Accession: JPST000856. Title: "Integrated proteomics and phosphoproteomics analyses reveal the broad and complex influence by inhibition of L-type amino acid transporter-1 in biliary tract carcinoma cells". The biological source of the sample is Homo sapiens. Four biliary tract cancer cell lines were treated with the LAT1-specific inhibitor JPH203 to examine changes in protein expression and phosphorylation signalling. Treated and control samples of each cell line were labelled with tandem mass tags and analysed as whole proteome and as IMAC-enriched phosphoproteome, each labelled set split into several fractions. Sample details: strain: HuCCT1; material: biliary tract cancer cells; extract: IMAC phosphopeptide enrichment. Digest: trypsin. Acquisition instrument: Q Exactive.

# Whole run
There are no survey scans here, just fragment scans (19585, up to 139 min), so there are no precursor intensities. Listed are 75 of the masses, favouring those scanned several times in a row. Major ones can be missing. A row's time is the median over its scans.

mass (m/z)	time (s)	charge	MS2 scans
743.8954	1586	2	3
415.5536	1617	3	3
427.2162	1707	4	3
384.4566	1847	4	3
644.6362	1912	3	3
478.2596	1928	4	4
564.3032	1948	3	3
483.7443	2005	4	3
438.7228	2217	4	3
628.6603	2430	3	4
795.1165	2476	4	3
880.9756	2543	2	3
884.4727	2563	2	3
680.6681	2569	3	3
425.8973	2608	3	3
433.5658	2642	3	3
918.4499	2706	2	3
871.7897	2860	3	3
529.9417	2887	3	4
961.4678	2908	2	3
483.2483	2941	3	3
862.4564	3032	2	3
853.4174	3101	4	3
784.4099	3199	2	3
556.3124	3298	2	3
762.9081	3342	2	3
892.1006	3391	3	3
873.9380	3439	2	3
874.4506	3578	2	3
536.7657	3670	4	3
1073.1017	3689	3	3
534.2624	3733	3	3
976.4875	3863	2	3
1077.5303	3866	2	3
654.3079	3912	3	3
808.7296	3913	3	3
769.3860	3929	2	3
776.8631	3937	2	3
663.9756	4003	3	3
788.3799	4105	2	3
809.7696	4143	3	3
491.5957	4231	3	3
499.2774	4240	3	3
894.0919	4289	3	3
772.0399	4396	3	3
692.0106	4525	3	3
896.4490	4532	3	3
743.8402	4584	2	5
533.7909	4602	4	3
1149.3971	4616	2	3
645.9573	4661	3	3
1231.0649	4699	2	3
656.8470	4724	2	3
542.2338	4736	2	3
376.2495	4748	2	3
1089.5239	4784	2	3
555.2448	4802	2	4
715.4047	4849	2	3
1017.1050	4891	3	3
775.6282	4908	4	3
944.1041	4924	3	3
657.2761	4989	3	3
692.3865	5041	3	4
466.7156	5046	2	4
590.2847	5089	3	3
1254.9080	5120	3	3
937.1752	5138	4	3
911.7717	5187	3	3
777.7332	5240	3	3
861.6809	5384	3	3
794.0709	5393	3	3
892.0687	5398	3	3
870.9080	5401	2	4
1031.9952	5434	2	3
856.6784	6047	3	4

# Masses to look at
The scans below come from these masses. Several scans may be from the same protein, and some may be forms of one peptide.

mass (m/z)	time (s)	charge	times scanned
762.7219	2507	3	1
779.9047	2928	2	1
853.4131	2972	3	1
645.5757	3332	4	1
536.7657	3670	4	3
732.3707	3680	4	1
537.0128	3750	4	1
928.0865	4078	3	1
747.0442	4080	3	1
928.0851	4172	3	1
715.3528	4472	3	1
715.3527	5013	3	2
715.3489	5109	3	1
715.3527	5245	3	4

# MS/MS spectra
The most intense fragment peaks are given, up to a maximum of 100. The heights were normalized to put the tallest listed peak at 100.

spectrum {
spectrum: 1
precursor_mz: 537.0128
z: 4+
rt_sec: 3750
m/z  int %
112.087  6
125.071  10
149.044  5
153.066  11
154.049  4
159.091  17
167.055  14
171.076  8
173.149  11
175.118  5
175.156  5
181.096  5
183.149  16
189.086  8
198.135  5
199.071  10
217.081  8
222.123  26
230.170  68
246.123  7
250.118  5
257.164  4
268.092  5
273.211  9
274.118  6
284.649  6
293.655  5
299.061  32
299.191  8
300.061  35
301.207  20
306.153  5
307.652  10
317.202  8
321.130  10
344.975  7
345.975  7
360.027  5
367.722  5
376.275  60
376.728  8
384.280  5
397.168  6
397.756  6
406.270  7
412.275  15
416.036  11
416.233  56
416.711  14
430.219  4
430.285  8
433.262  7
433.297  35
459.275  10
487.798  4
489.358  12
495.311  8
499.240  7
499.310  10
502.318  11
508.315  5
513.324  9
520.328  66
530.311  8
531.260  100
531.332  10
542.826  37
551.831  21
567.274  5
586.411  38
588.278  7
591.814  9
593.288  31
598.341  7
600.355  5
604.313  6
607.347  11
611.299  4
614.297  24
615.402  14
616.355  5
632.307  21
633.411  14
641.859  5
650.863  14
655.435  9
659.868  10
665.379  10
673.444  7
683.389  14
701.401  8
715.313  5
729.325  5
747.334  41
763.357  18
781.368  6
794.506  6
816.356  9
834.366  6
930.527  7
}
Annotated peaks:
mz,ion
376.275,y1
489.358,y2
586.411,y3
591.814,y7++
301.207,b1
416.233,b2
531.260,b3
632.307,b4
747.334,b5
834.366,b6
655.435,y4-H3PO4
406.270,y5-H3PO4++
499.310,y6-H3PO4++
542.826,y7-H3PO4++
614.297,b4-H2O
729.325,b5-H2O
816.356,b6-H2O
273.211,a1
604.313,a4
430.219,int(SWR)
112.087,immonium R-NH3
159.091,immonium W
230.170,intact tag
Ranked matches:
* (tmt)-ADDTDSQSWRS(ph)PLK(tmt) as its M+1 isotope (confidence 0.50)
* (tmt)-ADDTDSQ(deam)S(ph)WRSPLK(tmt) (confidence 0.30)
* (tmt)-ADDTDSQS(ph)WRSPLK(tmt) as its M+1 isotope (confidence 0.15)

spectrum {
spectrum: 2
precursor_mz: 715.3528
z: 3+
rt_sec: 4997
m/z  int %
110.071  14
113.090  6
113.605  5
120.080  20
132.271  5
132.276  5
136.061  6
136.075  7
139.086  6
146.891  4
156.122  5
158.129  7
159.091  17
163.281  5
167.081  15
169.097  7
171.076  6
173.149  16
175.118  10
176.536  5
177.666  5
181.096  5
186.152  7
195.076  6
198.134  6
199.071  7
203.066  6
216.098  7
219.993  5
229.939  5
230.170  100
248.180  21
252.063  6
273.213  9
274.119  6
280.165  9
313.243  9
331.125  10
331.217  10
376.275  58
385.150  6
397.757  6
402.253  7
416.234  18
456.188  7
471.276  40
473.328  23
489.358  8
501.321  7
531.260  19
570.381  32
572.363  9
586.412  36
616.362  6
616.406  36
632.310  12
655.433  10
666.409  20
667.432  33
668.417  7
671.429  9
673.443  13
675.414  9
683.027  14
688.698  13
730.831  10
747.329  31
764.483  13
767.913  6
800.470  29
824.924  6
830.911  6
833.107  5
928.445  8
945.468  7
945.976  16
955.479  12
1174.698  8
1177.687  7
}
Annotated peaks:
mz,ion
376.275,y1
489.358,y2
586.412,y3
673.443,y4
416.234,b2
531.260,b3
632.310,b4
747.329,b5
655.433,y4-H2O
730.831,b11-H3PO4++
273.213,a1
159.091,immonium W
230.170,intact tag
Ranked matches:
* (tmt)-ADDTDS(ph)QSWRSPLK(tmt) (confidence 0.50)
* (tmt)-ADDTDSQS(ph)WRSPLK(tmt) (confidence 0.30)
* (tmt)-ADDTDSQSWRS(ph)PLK(tmt) (confidence 0.15)
These differ only in where the modification sits.

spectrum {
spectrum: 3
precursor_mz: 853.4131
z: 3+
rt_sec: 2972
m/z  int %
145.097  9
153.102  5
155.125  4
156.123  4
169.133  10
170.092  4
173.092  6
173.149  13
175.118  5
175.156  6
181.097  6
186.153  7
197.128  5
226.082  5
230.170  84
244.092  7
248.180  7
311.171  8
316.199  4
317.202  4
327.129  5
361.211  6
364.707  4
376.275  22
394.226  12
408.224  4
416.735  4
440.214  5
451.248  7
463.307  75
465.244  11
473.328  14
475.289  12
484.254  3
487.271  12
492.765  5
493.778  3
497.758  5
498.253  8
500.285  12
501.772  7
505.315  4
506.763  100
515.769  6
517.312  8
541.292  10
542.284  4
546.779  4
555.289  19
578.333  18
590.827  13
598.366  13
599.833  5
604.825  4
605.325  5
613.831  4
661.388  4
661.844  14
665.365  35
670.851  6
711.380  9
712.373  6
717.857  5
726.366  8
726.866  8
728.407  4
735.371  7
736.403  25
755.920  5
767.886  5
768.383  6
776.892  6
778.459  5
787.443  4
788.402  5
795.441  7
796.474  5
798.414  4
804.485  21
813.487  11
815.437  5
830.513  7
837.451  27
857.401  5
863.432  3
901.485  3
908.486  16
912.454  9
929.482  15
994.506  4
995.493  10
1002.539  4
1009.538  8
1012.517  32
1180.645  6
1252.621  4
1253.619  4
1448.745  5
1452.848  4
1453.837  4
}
Annotated peaks:
mz,ion
376.275,y1
463.307,y2
578.333,y3
665.365,y4
736.403,y5
837.451,y6
908.486,y7
1009.538,y8
1252.621,y10
1448.745,y12
361.211,b1
517.312,b2
728.407,b4
364.707,b4++
815.437,b5
408.224,b5++
929.482,b6
465.244,b6++
500.285,b2-NH3
711.380,b4-NH3
798.414,b5-NH3
912.454,b6-NH3
1012.517,b7-H3PO4
506.763,b7-H3PO4++
555.289,b8-H3PO4++
604.825,b9-H3PO4++
661.844,b10-H3PO4++
726.366,b11-H3PO4++
776.892,b12-H3PO4++
787.443,a5
901.485,a6
145.097,int(TA-CO)
169.133,int(PV-CO)
173.092,int(TA)
197.128,int(PV)
226.082,int(NE-H2O)
244.092,int(NE)
311.171,int(PVN)
440.214,int(PVNE)
230.170,intact tag
605.325,b9-H3PO4++ isotope
726.866,b11-H3PO4++ isotope
1253.619,y10 isotope
Ranked matches:
* (tmt)-MRPNSNT(ph)PVNETATASDSK(tmt) (confidence 0.99)

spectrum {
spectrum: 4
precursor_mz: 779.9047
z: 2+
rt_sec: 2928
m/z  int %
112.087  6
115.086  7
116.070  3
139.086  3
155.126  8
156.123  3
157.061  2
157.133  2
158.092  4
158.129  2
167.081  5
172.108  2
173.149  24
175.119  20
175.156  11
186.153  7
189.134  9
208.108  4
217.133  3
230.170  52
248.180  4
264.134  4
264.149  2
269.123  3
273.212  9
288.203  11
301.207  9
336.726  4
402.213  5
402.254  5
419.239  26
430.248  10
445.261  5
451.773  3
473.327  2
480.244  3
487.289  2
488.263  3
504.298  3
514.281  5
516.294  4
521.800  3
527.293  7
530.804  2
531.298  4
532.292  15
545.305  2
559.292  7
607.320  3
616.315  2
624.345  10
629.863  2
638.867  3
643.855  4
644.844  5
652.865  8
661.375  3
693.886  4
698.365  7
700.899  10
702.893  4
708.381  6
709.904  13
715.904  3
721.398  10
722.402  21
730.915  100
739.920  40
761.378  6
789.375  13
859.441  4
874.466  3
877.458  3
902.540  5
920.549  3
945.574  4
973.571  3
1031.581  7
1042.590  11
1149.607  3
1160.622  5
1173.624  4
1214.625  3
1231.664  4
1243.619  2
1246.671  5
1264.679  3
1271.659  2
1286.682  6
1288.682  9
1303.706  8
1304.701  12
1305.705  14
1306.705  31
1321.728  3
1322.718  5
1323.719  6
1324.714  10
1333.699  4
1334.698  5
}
Annotated peaks:
mz,ion
175.119,y1
419.239,y3
301.207,b1
430.248,b2
559.292,b3
616.315,b4
973.571,b5
487.289,b5++
158.092,y1-NH3
402.213,y3-NH3
488.263,y4-H3PO4
902.540,y6-H3PO4
451.773,y6-H3PO4++
1031.581,y7-H3PO4
516.294,y7-H3PO4++
1160.622,y8-H3PO4
1042.590,b6-H3PO4
521.800,b6-H3PO4++
643.855,b8-H3PO4++
273.212,a1
402.254,a2
531.298,a3
945.574,a5
730.915,prec-H3PO4++
112.087,immonium R-NH3
230.170,intact tag
Ranked matches:
* (tmt)-AEEGK(tmt)S(ph)PFR (confidence 0.99)

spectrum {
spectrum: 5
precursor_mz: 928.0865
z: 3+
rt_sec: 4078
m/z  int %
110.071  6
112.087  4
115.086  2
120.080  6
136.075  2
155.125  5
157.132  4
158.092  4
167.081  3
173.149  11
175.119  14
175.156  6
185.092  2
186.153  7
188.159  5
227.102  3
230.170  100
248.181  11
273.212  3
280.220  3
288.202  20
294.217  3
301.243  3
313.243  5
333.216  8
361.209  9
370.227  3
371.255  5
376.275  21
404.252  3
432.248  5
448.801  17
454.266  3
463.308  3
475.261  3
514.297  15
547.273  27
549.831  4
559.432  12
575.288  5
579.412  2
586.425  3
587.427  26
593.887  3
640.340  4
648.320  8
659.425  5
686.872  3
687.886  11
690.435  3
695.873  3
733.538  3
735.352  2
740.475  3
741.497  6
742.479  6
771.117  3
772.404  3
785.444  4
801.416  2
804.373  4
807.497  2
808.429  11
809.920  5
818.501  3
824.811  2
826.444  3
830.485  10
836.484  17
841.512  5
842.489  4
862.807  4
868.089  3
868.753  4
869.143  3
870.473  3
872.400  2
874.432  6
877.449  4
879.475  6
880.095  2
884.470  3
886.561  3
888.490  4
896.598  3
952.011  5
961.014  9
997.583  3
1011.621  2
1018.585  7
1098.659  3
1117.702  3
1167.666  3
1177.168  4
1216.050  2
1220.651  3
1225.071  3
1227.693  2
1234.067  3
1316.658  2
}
Annotated peaks:
mz,ion
376.275,y1
733.538,y2
896.598,y3
448.801,y3++
1011.621,y4
1098.659,y5
549.831,y5++
1227.693,y6
687.886,y7++
809.920,y9++
361.209,b1
432.248,b2
547.273,b3
648.320,b4
735.352,b5
804.373,b6-H3PO4
333.216,a1
404.252,a2
120.080,immonium F
136.075,immonium Y
230.170,intact tag
Ranked matches:
* (tmt)-MADTSS(ph)M(ox)DEDFESDYK(tmt)K(tmt) (confidence 0.95)
* (tmt)-MADTS(ph)SM(ox)DEDFESDYK(tmt)K(tmt) (confidence 0.05)
These differ only in where the modification sits.

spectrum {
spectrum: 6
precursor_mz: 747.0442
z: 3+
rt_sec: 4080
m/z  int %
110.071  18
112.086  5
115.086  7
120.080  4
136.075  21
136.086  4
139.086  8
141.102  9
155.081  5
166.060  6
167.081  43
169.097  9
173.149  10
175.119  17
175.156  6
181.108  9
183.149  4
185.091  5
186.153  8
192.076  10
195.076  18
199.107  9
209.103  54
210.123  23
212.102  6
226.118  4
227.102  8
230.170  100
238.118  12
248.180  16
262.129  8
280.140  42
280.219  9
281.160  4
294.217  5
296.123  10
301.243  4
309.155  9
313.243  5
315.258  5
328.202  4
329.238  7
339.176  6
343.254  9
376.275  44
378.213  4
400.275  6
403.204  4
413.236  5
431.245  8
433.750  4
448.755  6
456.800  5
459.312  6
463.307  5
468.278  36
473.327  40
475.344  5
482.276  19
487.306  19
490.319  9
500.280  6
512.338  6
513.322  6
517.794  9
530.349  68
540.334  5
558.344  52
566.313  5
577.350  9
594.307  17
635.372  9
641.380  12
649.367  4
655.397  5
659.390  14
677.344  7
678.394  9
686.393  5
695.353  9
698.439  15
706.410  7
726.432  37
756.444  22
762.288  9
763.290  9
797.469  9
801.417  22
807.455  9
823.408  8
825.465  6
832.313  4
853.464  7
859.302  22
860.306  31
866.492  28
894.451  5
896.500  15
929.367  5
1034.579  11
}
Annotated peaks:
mz,ion
376.275,y1
473.327,y2
530.349,y3
659.390,y4
756.444,y5
343.254,b1
400.275,b2
487.306,b3
558.344,b4
655.397,b5
726.432,b6
797.469,b7
512.338,y3-H2O
513.322,y3-NH3
641.380,y4-H2O
825.465,y6-H3PO4
413.236,y6-H3PO4++
896.500,y7-H3PO4
448.755,y7-H3PO4++
540.334,b4-H2O
866.492,b8-H3PO4
1034.579,b10-H3PO4
315.258,a1
459.312,a3
698.439,a6
230.170,intact tag
Ranked matches:
* (tmt)-LGSAPAAS(ph)PALAS(ph)PEGPK(tmt) (confidence 0.99)

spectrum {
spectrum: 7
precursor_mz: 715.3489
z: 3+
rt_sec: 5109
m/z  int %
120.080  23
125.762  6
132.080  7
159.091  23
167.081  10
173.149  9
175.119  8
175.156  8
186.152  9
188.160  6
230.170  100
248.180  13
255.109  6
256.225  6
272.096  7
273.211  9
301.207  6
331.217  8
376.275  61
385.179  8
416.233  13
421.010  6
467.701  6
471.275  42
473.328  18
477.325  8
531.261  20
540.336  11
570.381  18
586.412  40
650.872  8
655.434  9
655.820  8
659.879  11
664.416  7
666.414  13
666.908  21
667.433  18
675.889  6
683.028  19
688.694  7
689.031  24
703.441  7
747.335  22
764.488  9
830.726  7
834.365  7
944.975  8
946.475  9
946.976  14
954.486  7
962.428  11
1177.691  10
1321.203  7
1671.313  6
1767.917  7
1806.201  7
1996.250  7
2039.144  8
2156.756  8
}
Annotated peaks:
mz,ion
376.275,y1
586.412,y3
301.207,b1
416.233,b2
531.261,b3
747.335,b5
834.365,b6
962.428,b7
655.434,y4-H3PO4
273.211,a1
159.091,immonium W
230.170,intact tag
Ranked matches:
* (tmt)-ADDTDSQSWRS(ph)PLK(tmt) (confidence 0.90)
* (tmt)-ADDTDSQS(ph)WRSPLK(tmt) (confidence 0.05)
These differ only in where the modification sits.

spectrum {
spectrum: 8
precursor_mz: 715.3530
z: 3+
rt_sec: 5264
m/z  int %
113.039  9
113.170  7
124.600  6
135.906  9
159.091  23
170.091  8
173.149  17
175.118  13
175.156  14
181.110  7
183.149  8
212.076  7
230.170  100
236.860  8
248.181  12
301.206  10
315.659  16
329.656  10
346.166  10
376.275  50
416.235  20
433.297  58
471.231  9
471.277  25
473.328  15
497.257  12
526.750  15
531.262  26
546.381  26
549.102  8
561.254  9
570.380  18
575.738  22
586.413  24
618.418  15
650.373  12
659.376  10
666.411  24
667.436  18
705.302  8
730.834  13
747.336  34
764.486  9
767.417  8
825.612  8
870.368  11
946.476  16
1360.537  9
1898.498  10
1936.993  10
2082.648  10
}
Same precursor as scan 7, but 3 min later. Shared peaks include scan 7's b1, b2, b3, b5, y1 and y3.
Annotated peaks:
mz,ion
376.275,y1
586.413,y3
301.206,b1
416.235,b2
531.262,b3
747.336,b5
650.373,y9-H3PO4++
730.834,b11-H3PO4++
159.091,immonium W
230.170,intact tag
Ranked matches:
* (tmt)-ADDTDSQSWRS(ph)PLK(tmt) (confidence 0.75)
* (tmt)-ADDTDS(ph)QSWRSPLK(tmt) (confidence 0.05)
* (tmt)-ADDTDSQS(ph)WRSPLK(tmt) (confidence 0.05)
These differ only in where the modification sits.

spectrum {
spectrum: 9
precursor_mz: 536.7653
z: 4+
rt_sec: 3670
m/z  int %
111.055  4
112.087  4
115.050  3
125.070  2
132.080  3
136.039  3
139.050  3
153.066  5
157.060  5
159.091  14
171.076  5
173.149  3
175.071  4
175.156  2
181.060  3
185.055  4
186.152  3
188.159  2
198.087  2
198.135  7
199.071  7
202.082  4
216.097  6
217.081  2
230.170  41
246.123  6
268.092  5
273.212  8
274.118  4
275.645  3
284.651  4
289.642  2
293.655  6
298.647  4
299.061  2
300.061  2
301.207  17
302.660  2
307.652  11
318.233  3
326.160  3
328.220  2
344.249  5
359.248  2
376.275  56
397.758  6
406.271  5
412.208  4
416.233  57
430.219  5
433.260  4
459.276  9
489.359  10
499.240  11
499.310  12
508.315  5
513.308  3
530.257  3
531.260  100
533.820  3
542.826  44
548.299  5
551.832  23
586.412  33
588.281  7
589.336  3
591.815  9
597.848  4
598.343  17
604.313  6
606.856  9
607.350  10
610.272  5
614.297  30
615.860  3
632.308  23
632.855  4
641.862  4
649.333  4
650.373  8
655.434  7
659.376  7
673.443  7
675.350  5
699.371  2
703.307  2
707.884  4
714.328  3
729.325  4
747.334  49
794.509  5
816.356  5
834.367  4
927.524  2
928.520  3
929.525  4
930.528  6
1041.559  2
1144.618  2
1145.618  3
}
Same neutral mass as scan 7, in a different charge state, but 24 min earlier. Recurring here: scan 7's b1, b2, b3, b5, b6, y1 and y3.
Annotated peaks:
mz,ion
376.275,y1
489.359,y2
586.412,y3
548.299,y6++
591.815,y7++
301.207,b1
416.233,b2
531.260,b3
632.308,b4
747.334,b5
834.367,b6
359.248,y1-NH3
655.434,y4-H3PO4
328.220,y4-H3PO4++
406.271,y5-H3PO4++
499.310,y6-H3PO4++
542.826,y7-H3PO4++
606.856,y8-H3PO4++
650.373,y9-H3PO4++
707.884,y10-H3PO4++
614.297,b4-H2O
729.325,b5-H2O
816.356,b6-H2O
273.212,a1
604.313,a4
198.087,int(SQ-H2O)
199.071,int(DT-H2O)
216.097,int(SQ)
217.081,int(DT)
246.123,int(SW-CO)
274.118,int(SW)
412.208,int(SWR-H2O)
430.219,int(SWR)
112.087,immonium R-NH3
159.091,immonium W
230.170,intact tag
Ranked matches:
* (tmt)-ADDTDSQSWRS(ph)PLK(tmt) (confidence 0.95)

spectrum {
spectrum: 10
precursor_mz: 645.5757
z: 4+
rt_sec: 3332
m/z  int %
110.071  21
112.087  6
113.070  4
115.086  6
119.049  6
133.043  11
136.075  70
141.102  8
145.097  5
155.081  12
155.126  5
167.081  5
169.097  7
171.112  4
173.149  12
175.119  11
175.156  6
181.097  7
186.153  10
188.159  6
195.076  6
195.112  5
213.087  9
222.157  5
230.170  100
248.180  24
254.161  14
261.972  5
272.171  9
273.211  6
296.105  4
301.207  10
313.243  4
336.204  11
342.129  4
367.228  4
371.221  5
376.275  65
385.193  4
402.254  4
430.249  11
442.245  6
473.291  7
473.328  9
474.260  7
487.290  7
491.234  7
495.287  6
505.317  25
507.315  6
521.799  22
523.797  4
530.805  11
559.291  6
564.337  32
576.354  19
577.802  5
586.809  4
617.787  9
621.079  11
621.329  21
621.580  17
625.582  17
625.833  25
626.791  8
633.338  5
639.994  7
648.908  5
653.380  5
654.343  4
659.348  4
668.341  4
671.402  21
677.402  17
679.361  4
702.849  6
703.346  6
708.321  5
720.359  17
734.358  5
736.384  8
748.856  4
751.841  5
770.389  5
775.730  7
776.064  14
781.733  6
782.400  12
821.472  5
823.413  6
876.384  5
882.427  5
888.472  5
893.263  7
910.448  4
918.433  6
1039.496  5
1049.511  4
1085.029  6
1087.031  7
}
Compared with scan 4, the neutral mass is about 1020.48 Da heavier. Recurring here: that scan's b1, b2, b3 and b5++.
Annotated peaks:
mz,ion
376.275,y1
507.315,y2
254.161,y2++
564.337,y3
679.361,y4
736.384,y5
823.413,y6
910.448,y7
1039.496,y8
720.359,y11++
301.207,b1
430.249,b2
559.291,b3
487.290,b5++
521.799,b6-H3PO4++
273.211,a1
402.254,a2
621.079,prec-H3PO4++++
112.087,immonium R-NH3
230.170,intact tag
621.329,prec-H3PO4++++ isotope
621.580,prec-H3PO4++++ 2nd isotope
Ranked matches:
* (tmt)-AEEGK(tmt)S(ph)PFRESSGDGMK(tmt) (confidence 0.99)

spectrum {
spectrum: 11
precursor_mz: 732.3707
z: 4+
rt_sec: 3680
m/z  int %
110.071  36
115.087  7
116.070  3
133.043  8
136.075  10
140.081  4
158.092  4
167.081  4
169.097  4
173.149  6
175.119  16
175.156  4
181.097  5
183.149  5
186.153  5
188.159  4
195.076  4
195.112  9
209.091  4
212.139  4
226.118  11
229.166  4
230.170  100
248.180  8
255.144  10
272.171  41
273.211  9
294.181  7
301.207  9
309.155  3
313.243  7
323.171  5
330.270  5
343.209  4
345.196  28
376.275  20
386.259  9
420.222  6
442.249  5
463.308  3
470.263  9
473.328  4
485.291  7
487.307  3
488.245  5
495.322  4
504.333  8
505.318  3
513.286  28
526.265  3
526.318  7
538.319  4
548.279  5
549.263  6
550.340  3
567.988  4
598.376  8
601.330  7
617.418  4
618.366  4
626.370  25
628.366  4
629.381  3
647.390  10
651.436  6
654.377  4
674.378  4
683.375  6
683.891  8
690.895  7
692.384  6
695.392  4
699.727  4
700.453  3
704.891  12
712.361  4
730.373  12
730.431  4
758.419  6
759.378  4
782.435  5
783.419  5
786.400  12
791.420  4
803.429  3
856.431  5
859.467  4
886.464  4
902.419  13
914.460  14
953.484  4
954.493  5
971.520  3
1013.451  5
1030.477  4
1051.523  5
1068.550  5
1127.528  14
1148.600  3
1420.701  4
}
Annotated peaks:
mz,ion
175.119,y1
272.171,y2
488.245,y4
601.330,y5
730.373,y6
902.419,y8
1030.477,y9
1127.528,y10
345.196,b1
442.249,b2
513.286,b3
626.370,b4
786.400,b5
914.460,b6
1051.523,b7
526.265,b7++
704.891,b8++
470.263,b8+++
158.092,y1-NH3
255.144,y2-NH3
712.361,y6-H2O
1013.451,y9-NH3
1420.701,y13-H3PO4
485.291,a3
598.376,a4
886.464,a6
110.071,immonium H
133.043,immonium C(cam)
230.170,intact tag
Ranked matches:
* (tmt)-DPALC(cam)QHK(tmt)PLT(ph)PQGDELSEPR (confidence 0.99)

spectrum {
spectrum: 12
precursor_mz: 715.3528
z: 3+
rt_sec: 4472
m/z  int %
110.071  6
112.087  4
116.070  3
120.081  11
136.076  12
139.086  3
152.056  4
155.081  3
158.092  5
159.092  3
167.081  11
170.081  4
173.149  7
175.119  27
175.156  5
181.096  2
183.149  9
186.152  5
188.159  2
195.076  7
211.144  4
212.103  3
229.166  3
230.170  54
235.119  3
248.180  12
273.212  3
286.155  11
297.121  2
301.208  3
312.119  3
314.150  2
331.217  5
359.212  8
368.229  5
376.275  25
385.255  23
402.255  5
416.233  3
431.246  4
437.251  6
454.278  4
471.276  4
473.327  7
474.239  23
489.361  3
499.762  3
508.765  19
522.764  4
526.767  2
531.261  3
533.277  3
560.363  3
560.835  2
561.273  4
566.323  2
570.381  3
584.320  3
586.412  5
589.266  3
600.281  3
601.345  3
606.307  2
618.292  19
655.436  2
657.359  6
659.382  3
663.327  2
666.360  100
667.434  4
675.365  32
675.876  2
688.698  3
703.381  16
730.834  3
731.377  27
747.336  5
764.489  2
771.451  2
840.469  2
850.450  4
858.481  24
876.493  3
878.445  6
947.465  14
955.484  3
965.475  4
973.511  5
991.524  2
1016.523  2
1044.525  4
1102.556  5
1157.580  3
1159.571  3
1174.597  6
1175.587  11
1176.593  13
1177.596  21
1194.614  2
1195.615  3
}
Same neutral mass as scan 9, in a different charge state, but 13 min later. Shared peaks include scan 9's b1, b2, b3, b5, y1, y2 and y3.
Annotated peaks:
mz,ion
376.275,y1
489.361,y2
586.412,y3
301.208,b1
416.233,b2
531.261,b3
747.336,b5
655.436,y4-H3PO4
730.834,b11-H3PO4++
273.212,a1
112.087,immonium R-NH3
159.092,immonium W
230.170,intact tag
Ranked matches:
* (tmt)-ADDTDSQSWRS(ph)PLK(tmt) (confidence 0.65)
* (tmt)-ADDTDS(ph)QSWRSPLK(tmt) (confidence 0.10)
* (tmt)-ADDTDSQS(ph)WRSPLK(tmt) (confidence 0.05)
These differ only in where the modification sits.

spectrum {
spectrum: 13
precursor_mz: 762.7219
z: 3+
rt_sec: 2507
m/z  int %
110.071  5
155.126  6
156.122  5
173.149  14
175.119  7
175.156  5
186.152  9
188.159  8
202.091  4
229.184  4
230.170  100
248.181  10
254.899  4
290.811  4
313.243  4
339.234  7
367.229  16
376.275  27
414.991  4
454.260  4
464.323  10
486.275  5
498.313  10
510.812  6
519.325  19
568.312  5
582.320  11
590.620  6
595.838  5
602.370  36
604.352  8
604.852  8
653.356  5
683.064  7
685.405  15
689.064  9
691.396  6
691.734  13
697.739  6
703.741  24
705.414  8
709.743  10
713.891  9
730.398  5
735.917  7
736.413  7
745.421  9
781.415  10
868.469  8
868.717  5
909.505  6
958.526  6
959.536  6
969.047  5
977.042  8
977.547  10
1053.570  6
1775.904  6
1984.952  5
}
Annotated peaks:
mz,ion
376.275,y1
602.370,y3
367.229,b1
454.260,b2
582.320,b3
653.356,b4
781.415,b5
685.405,y4-H3PO4
604.352,b7-H3PO4++
339.234,a1
110.071,immonium H
230.170,intact tag
604.852,b7-H3PO4++ isotope
Ranked matches:
* (tmt)-HSQAQS(ph)K(tmt)PTT(ph)PEK(tmt) (confidence 0.90)

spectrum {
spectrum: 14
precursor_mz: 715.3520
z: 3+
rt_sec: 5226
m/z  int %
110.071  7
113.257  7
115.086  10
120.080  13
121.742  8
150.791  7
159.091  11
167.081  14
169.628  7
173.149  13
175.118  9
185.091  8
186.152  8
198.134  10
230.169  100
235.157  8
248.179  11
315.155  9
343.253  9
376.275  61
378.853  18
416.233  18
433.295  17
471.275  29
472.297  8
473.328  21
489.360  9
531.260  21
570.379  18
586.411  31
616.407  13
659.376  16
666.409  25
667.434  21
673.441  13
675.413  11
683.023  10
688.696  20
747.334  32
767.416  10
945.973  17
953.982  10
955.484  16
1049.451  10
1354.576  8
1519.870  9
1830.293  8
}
Annotated peaks:
mz,ion
376.275,y1
489.360,y2
586.411,y3
416.233,b2
531.260,b3
747.334,b5
1049.451,b8
159.091,immonium W
230.169,intact tag
Ranked matches:
* (tmt)-ADDTDSQSWRS(ph)PLK(tmt) (confidence 0.35)
* (tmt)-ADDTDS(ph)QSWRSPLK(tmt) (confidence 0.25)
* (tmt)-ADDTDSQS(ph)WRSPLK(tmt) (confidence 0.20)
* (tmt)-ADDT(ph)DSQSWRSPLK(tmt) (confidence 0.10)
These differ only in where the modification sits.

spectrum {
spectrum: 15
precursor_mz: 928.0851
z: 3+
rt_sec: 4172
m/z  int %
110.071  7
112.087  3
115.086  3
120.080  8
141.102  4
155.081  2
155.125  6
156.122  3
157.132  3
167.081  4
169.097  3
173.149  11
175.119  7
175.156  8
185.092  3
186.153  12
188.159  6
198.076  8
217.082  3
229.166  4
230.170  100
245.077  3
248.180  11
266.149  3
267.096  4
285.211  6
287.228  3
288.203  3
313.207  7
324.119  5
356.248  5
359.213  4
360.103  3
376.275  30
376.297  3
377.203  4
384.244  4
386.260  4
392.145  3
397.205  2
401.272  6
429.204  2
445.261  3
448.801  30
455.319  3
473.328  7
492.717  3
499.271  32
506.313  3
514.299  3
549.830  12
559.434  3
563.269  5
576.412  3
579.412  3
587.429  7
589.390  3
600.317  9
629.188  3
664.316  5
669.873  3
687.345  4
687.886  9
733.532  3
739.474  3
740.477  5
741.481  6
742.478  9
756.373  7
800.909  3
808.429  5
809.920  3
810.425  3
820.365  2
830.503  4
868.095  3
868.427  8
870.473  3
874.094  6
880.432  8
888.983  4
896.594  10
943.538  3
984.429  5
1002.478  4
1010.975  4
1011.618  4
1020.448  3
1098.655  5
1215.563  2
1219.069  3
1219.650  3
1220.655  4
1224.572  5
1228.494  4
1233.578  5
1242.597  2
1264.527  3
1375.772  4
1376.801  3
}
Same precursor as scan 5, but 2 min later. A modification may sit on another residue here, which would move the fragments between the two sites. Shared peaks include scan 5's y2, y3, y3++, y4, y5, y5++, y7++ and y9++.
Annotated peaks:
mz,ion
376.275,y1
733.532,y2
896.594,y3
448.801,y3++
1011.618,y4
506.313,y4++
1098.655,y5
549.830,y5++
687.886,y7++
809.920,y9++
377.203,b1
563.269,b3
664.316,b4
800.909,y9-H2O++
1010.975,y13-H3PO4++
384.244,b2-CH4SO
499.271,b3-CH4SO
600.317,b4-CH4SO
687.345,b5-CH4SO
820.365,b6-H3PO4
360.103,int(DED)
392.145,int(EDF)
120.080,immonium F
230.170,intact tag
810.425,y9++ isotope
Ranked matches:
* (tmt)-M(ox)ADTSS(ph)MDEDFESDYK(tmt)K(tmt) (confidence 0.55)
* (tmt)-M(ox)ADTS(ph)SMDEDFESDYK(tmt)K(tmt) (confidence 0.45)
These differ only in where the modification sits.

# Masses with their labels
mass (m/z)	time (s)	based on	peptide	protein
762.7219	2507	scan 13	(tmt)-HSQAQS(ph)K(tmt)PTT(ph)PEK(tmt)	ARFGEF2
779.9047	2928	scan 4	(tmt)-AEEGK(tmt)S(ph)PFR	ZNF609
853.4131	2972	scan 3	(tmt)-MRPNSNT(ph)PVNETATASDSK(tmt)	ZNF609
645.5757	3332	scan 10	(tmt)-AEEGK(tmt)S(ph)PFRESSGDGMK(tmt)	ZNF609
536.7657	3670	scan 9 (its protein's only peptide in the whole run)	(tmt)-ADDTDSQSWRS(ph)PLK(tmt)	FLNB (rests on one peptide)
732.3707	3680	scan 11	(tmt)-DPALC(cam)QHK(tmt)PLT(ph)PQGDELSEPR	USP32
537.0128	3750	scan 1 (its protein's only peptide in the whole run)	(tmt)-ADDTDSQSWRS(ph)PLK(tmt) as its M+1 isotope (modification uncertain)	FLNB (rests on one peptide)
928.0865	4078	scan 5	(tmt)-MADTSS(ph)M(ox)DEDFESDYK(tmt)K(tmt) (site uncertain)	USP32
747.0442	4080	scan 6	(tmt)-LGSAPAAS(ph)PALAS(ph)PEGPK(tmt)	CCDC9B
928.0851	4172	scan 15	(tmt)-M(ox)ADTSS(ph)MDEDFESDYK(tmt)K(tmt) (site uncertain)	USP32
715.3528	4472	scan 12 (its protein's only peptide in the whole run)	(tmt)-ADDTDSQSWRS(ph)PLK(tmt) (site uncertain)	FLNB (rests on one peptide)
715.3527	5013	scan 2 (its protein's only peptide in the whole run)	(tmt)-ADDTDS(ph)QSWRSPLK(tmt) (site uncertain)	FLNB (rests on one peptide)
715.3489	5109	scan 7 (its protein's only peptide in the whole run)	(tmt)-ADDTDSQSWRS(ph)PLK(tmt) (site uncertain)	FLNB (rests on one peptide)
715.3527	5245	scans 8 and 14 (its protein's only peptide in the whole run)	(tmt)-ADDTDSQSWRS(ph)PLK(tmt) (site uncertain)	FLNB (rests on one peptide)

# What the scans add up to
- Scans 3, 4 and 10: 3 peptides of Zinc finger protein 609 (ZNF609, O15014). These scans cover residues 375-393 and 753-769 of its 1411 residues.
- Scans 5, 11 and 15: 2 peptides of Ubiquitin carboxyl-terminal hydrolase 32 (USP32, Q8NFA0). These scans cover residues 1316-1336 and 1583-1599 of its 1604 residues.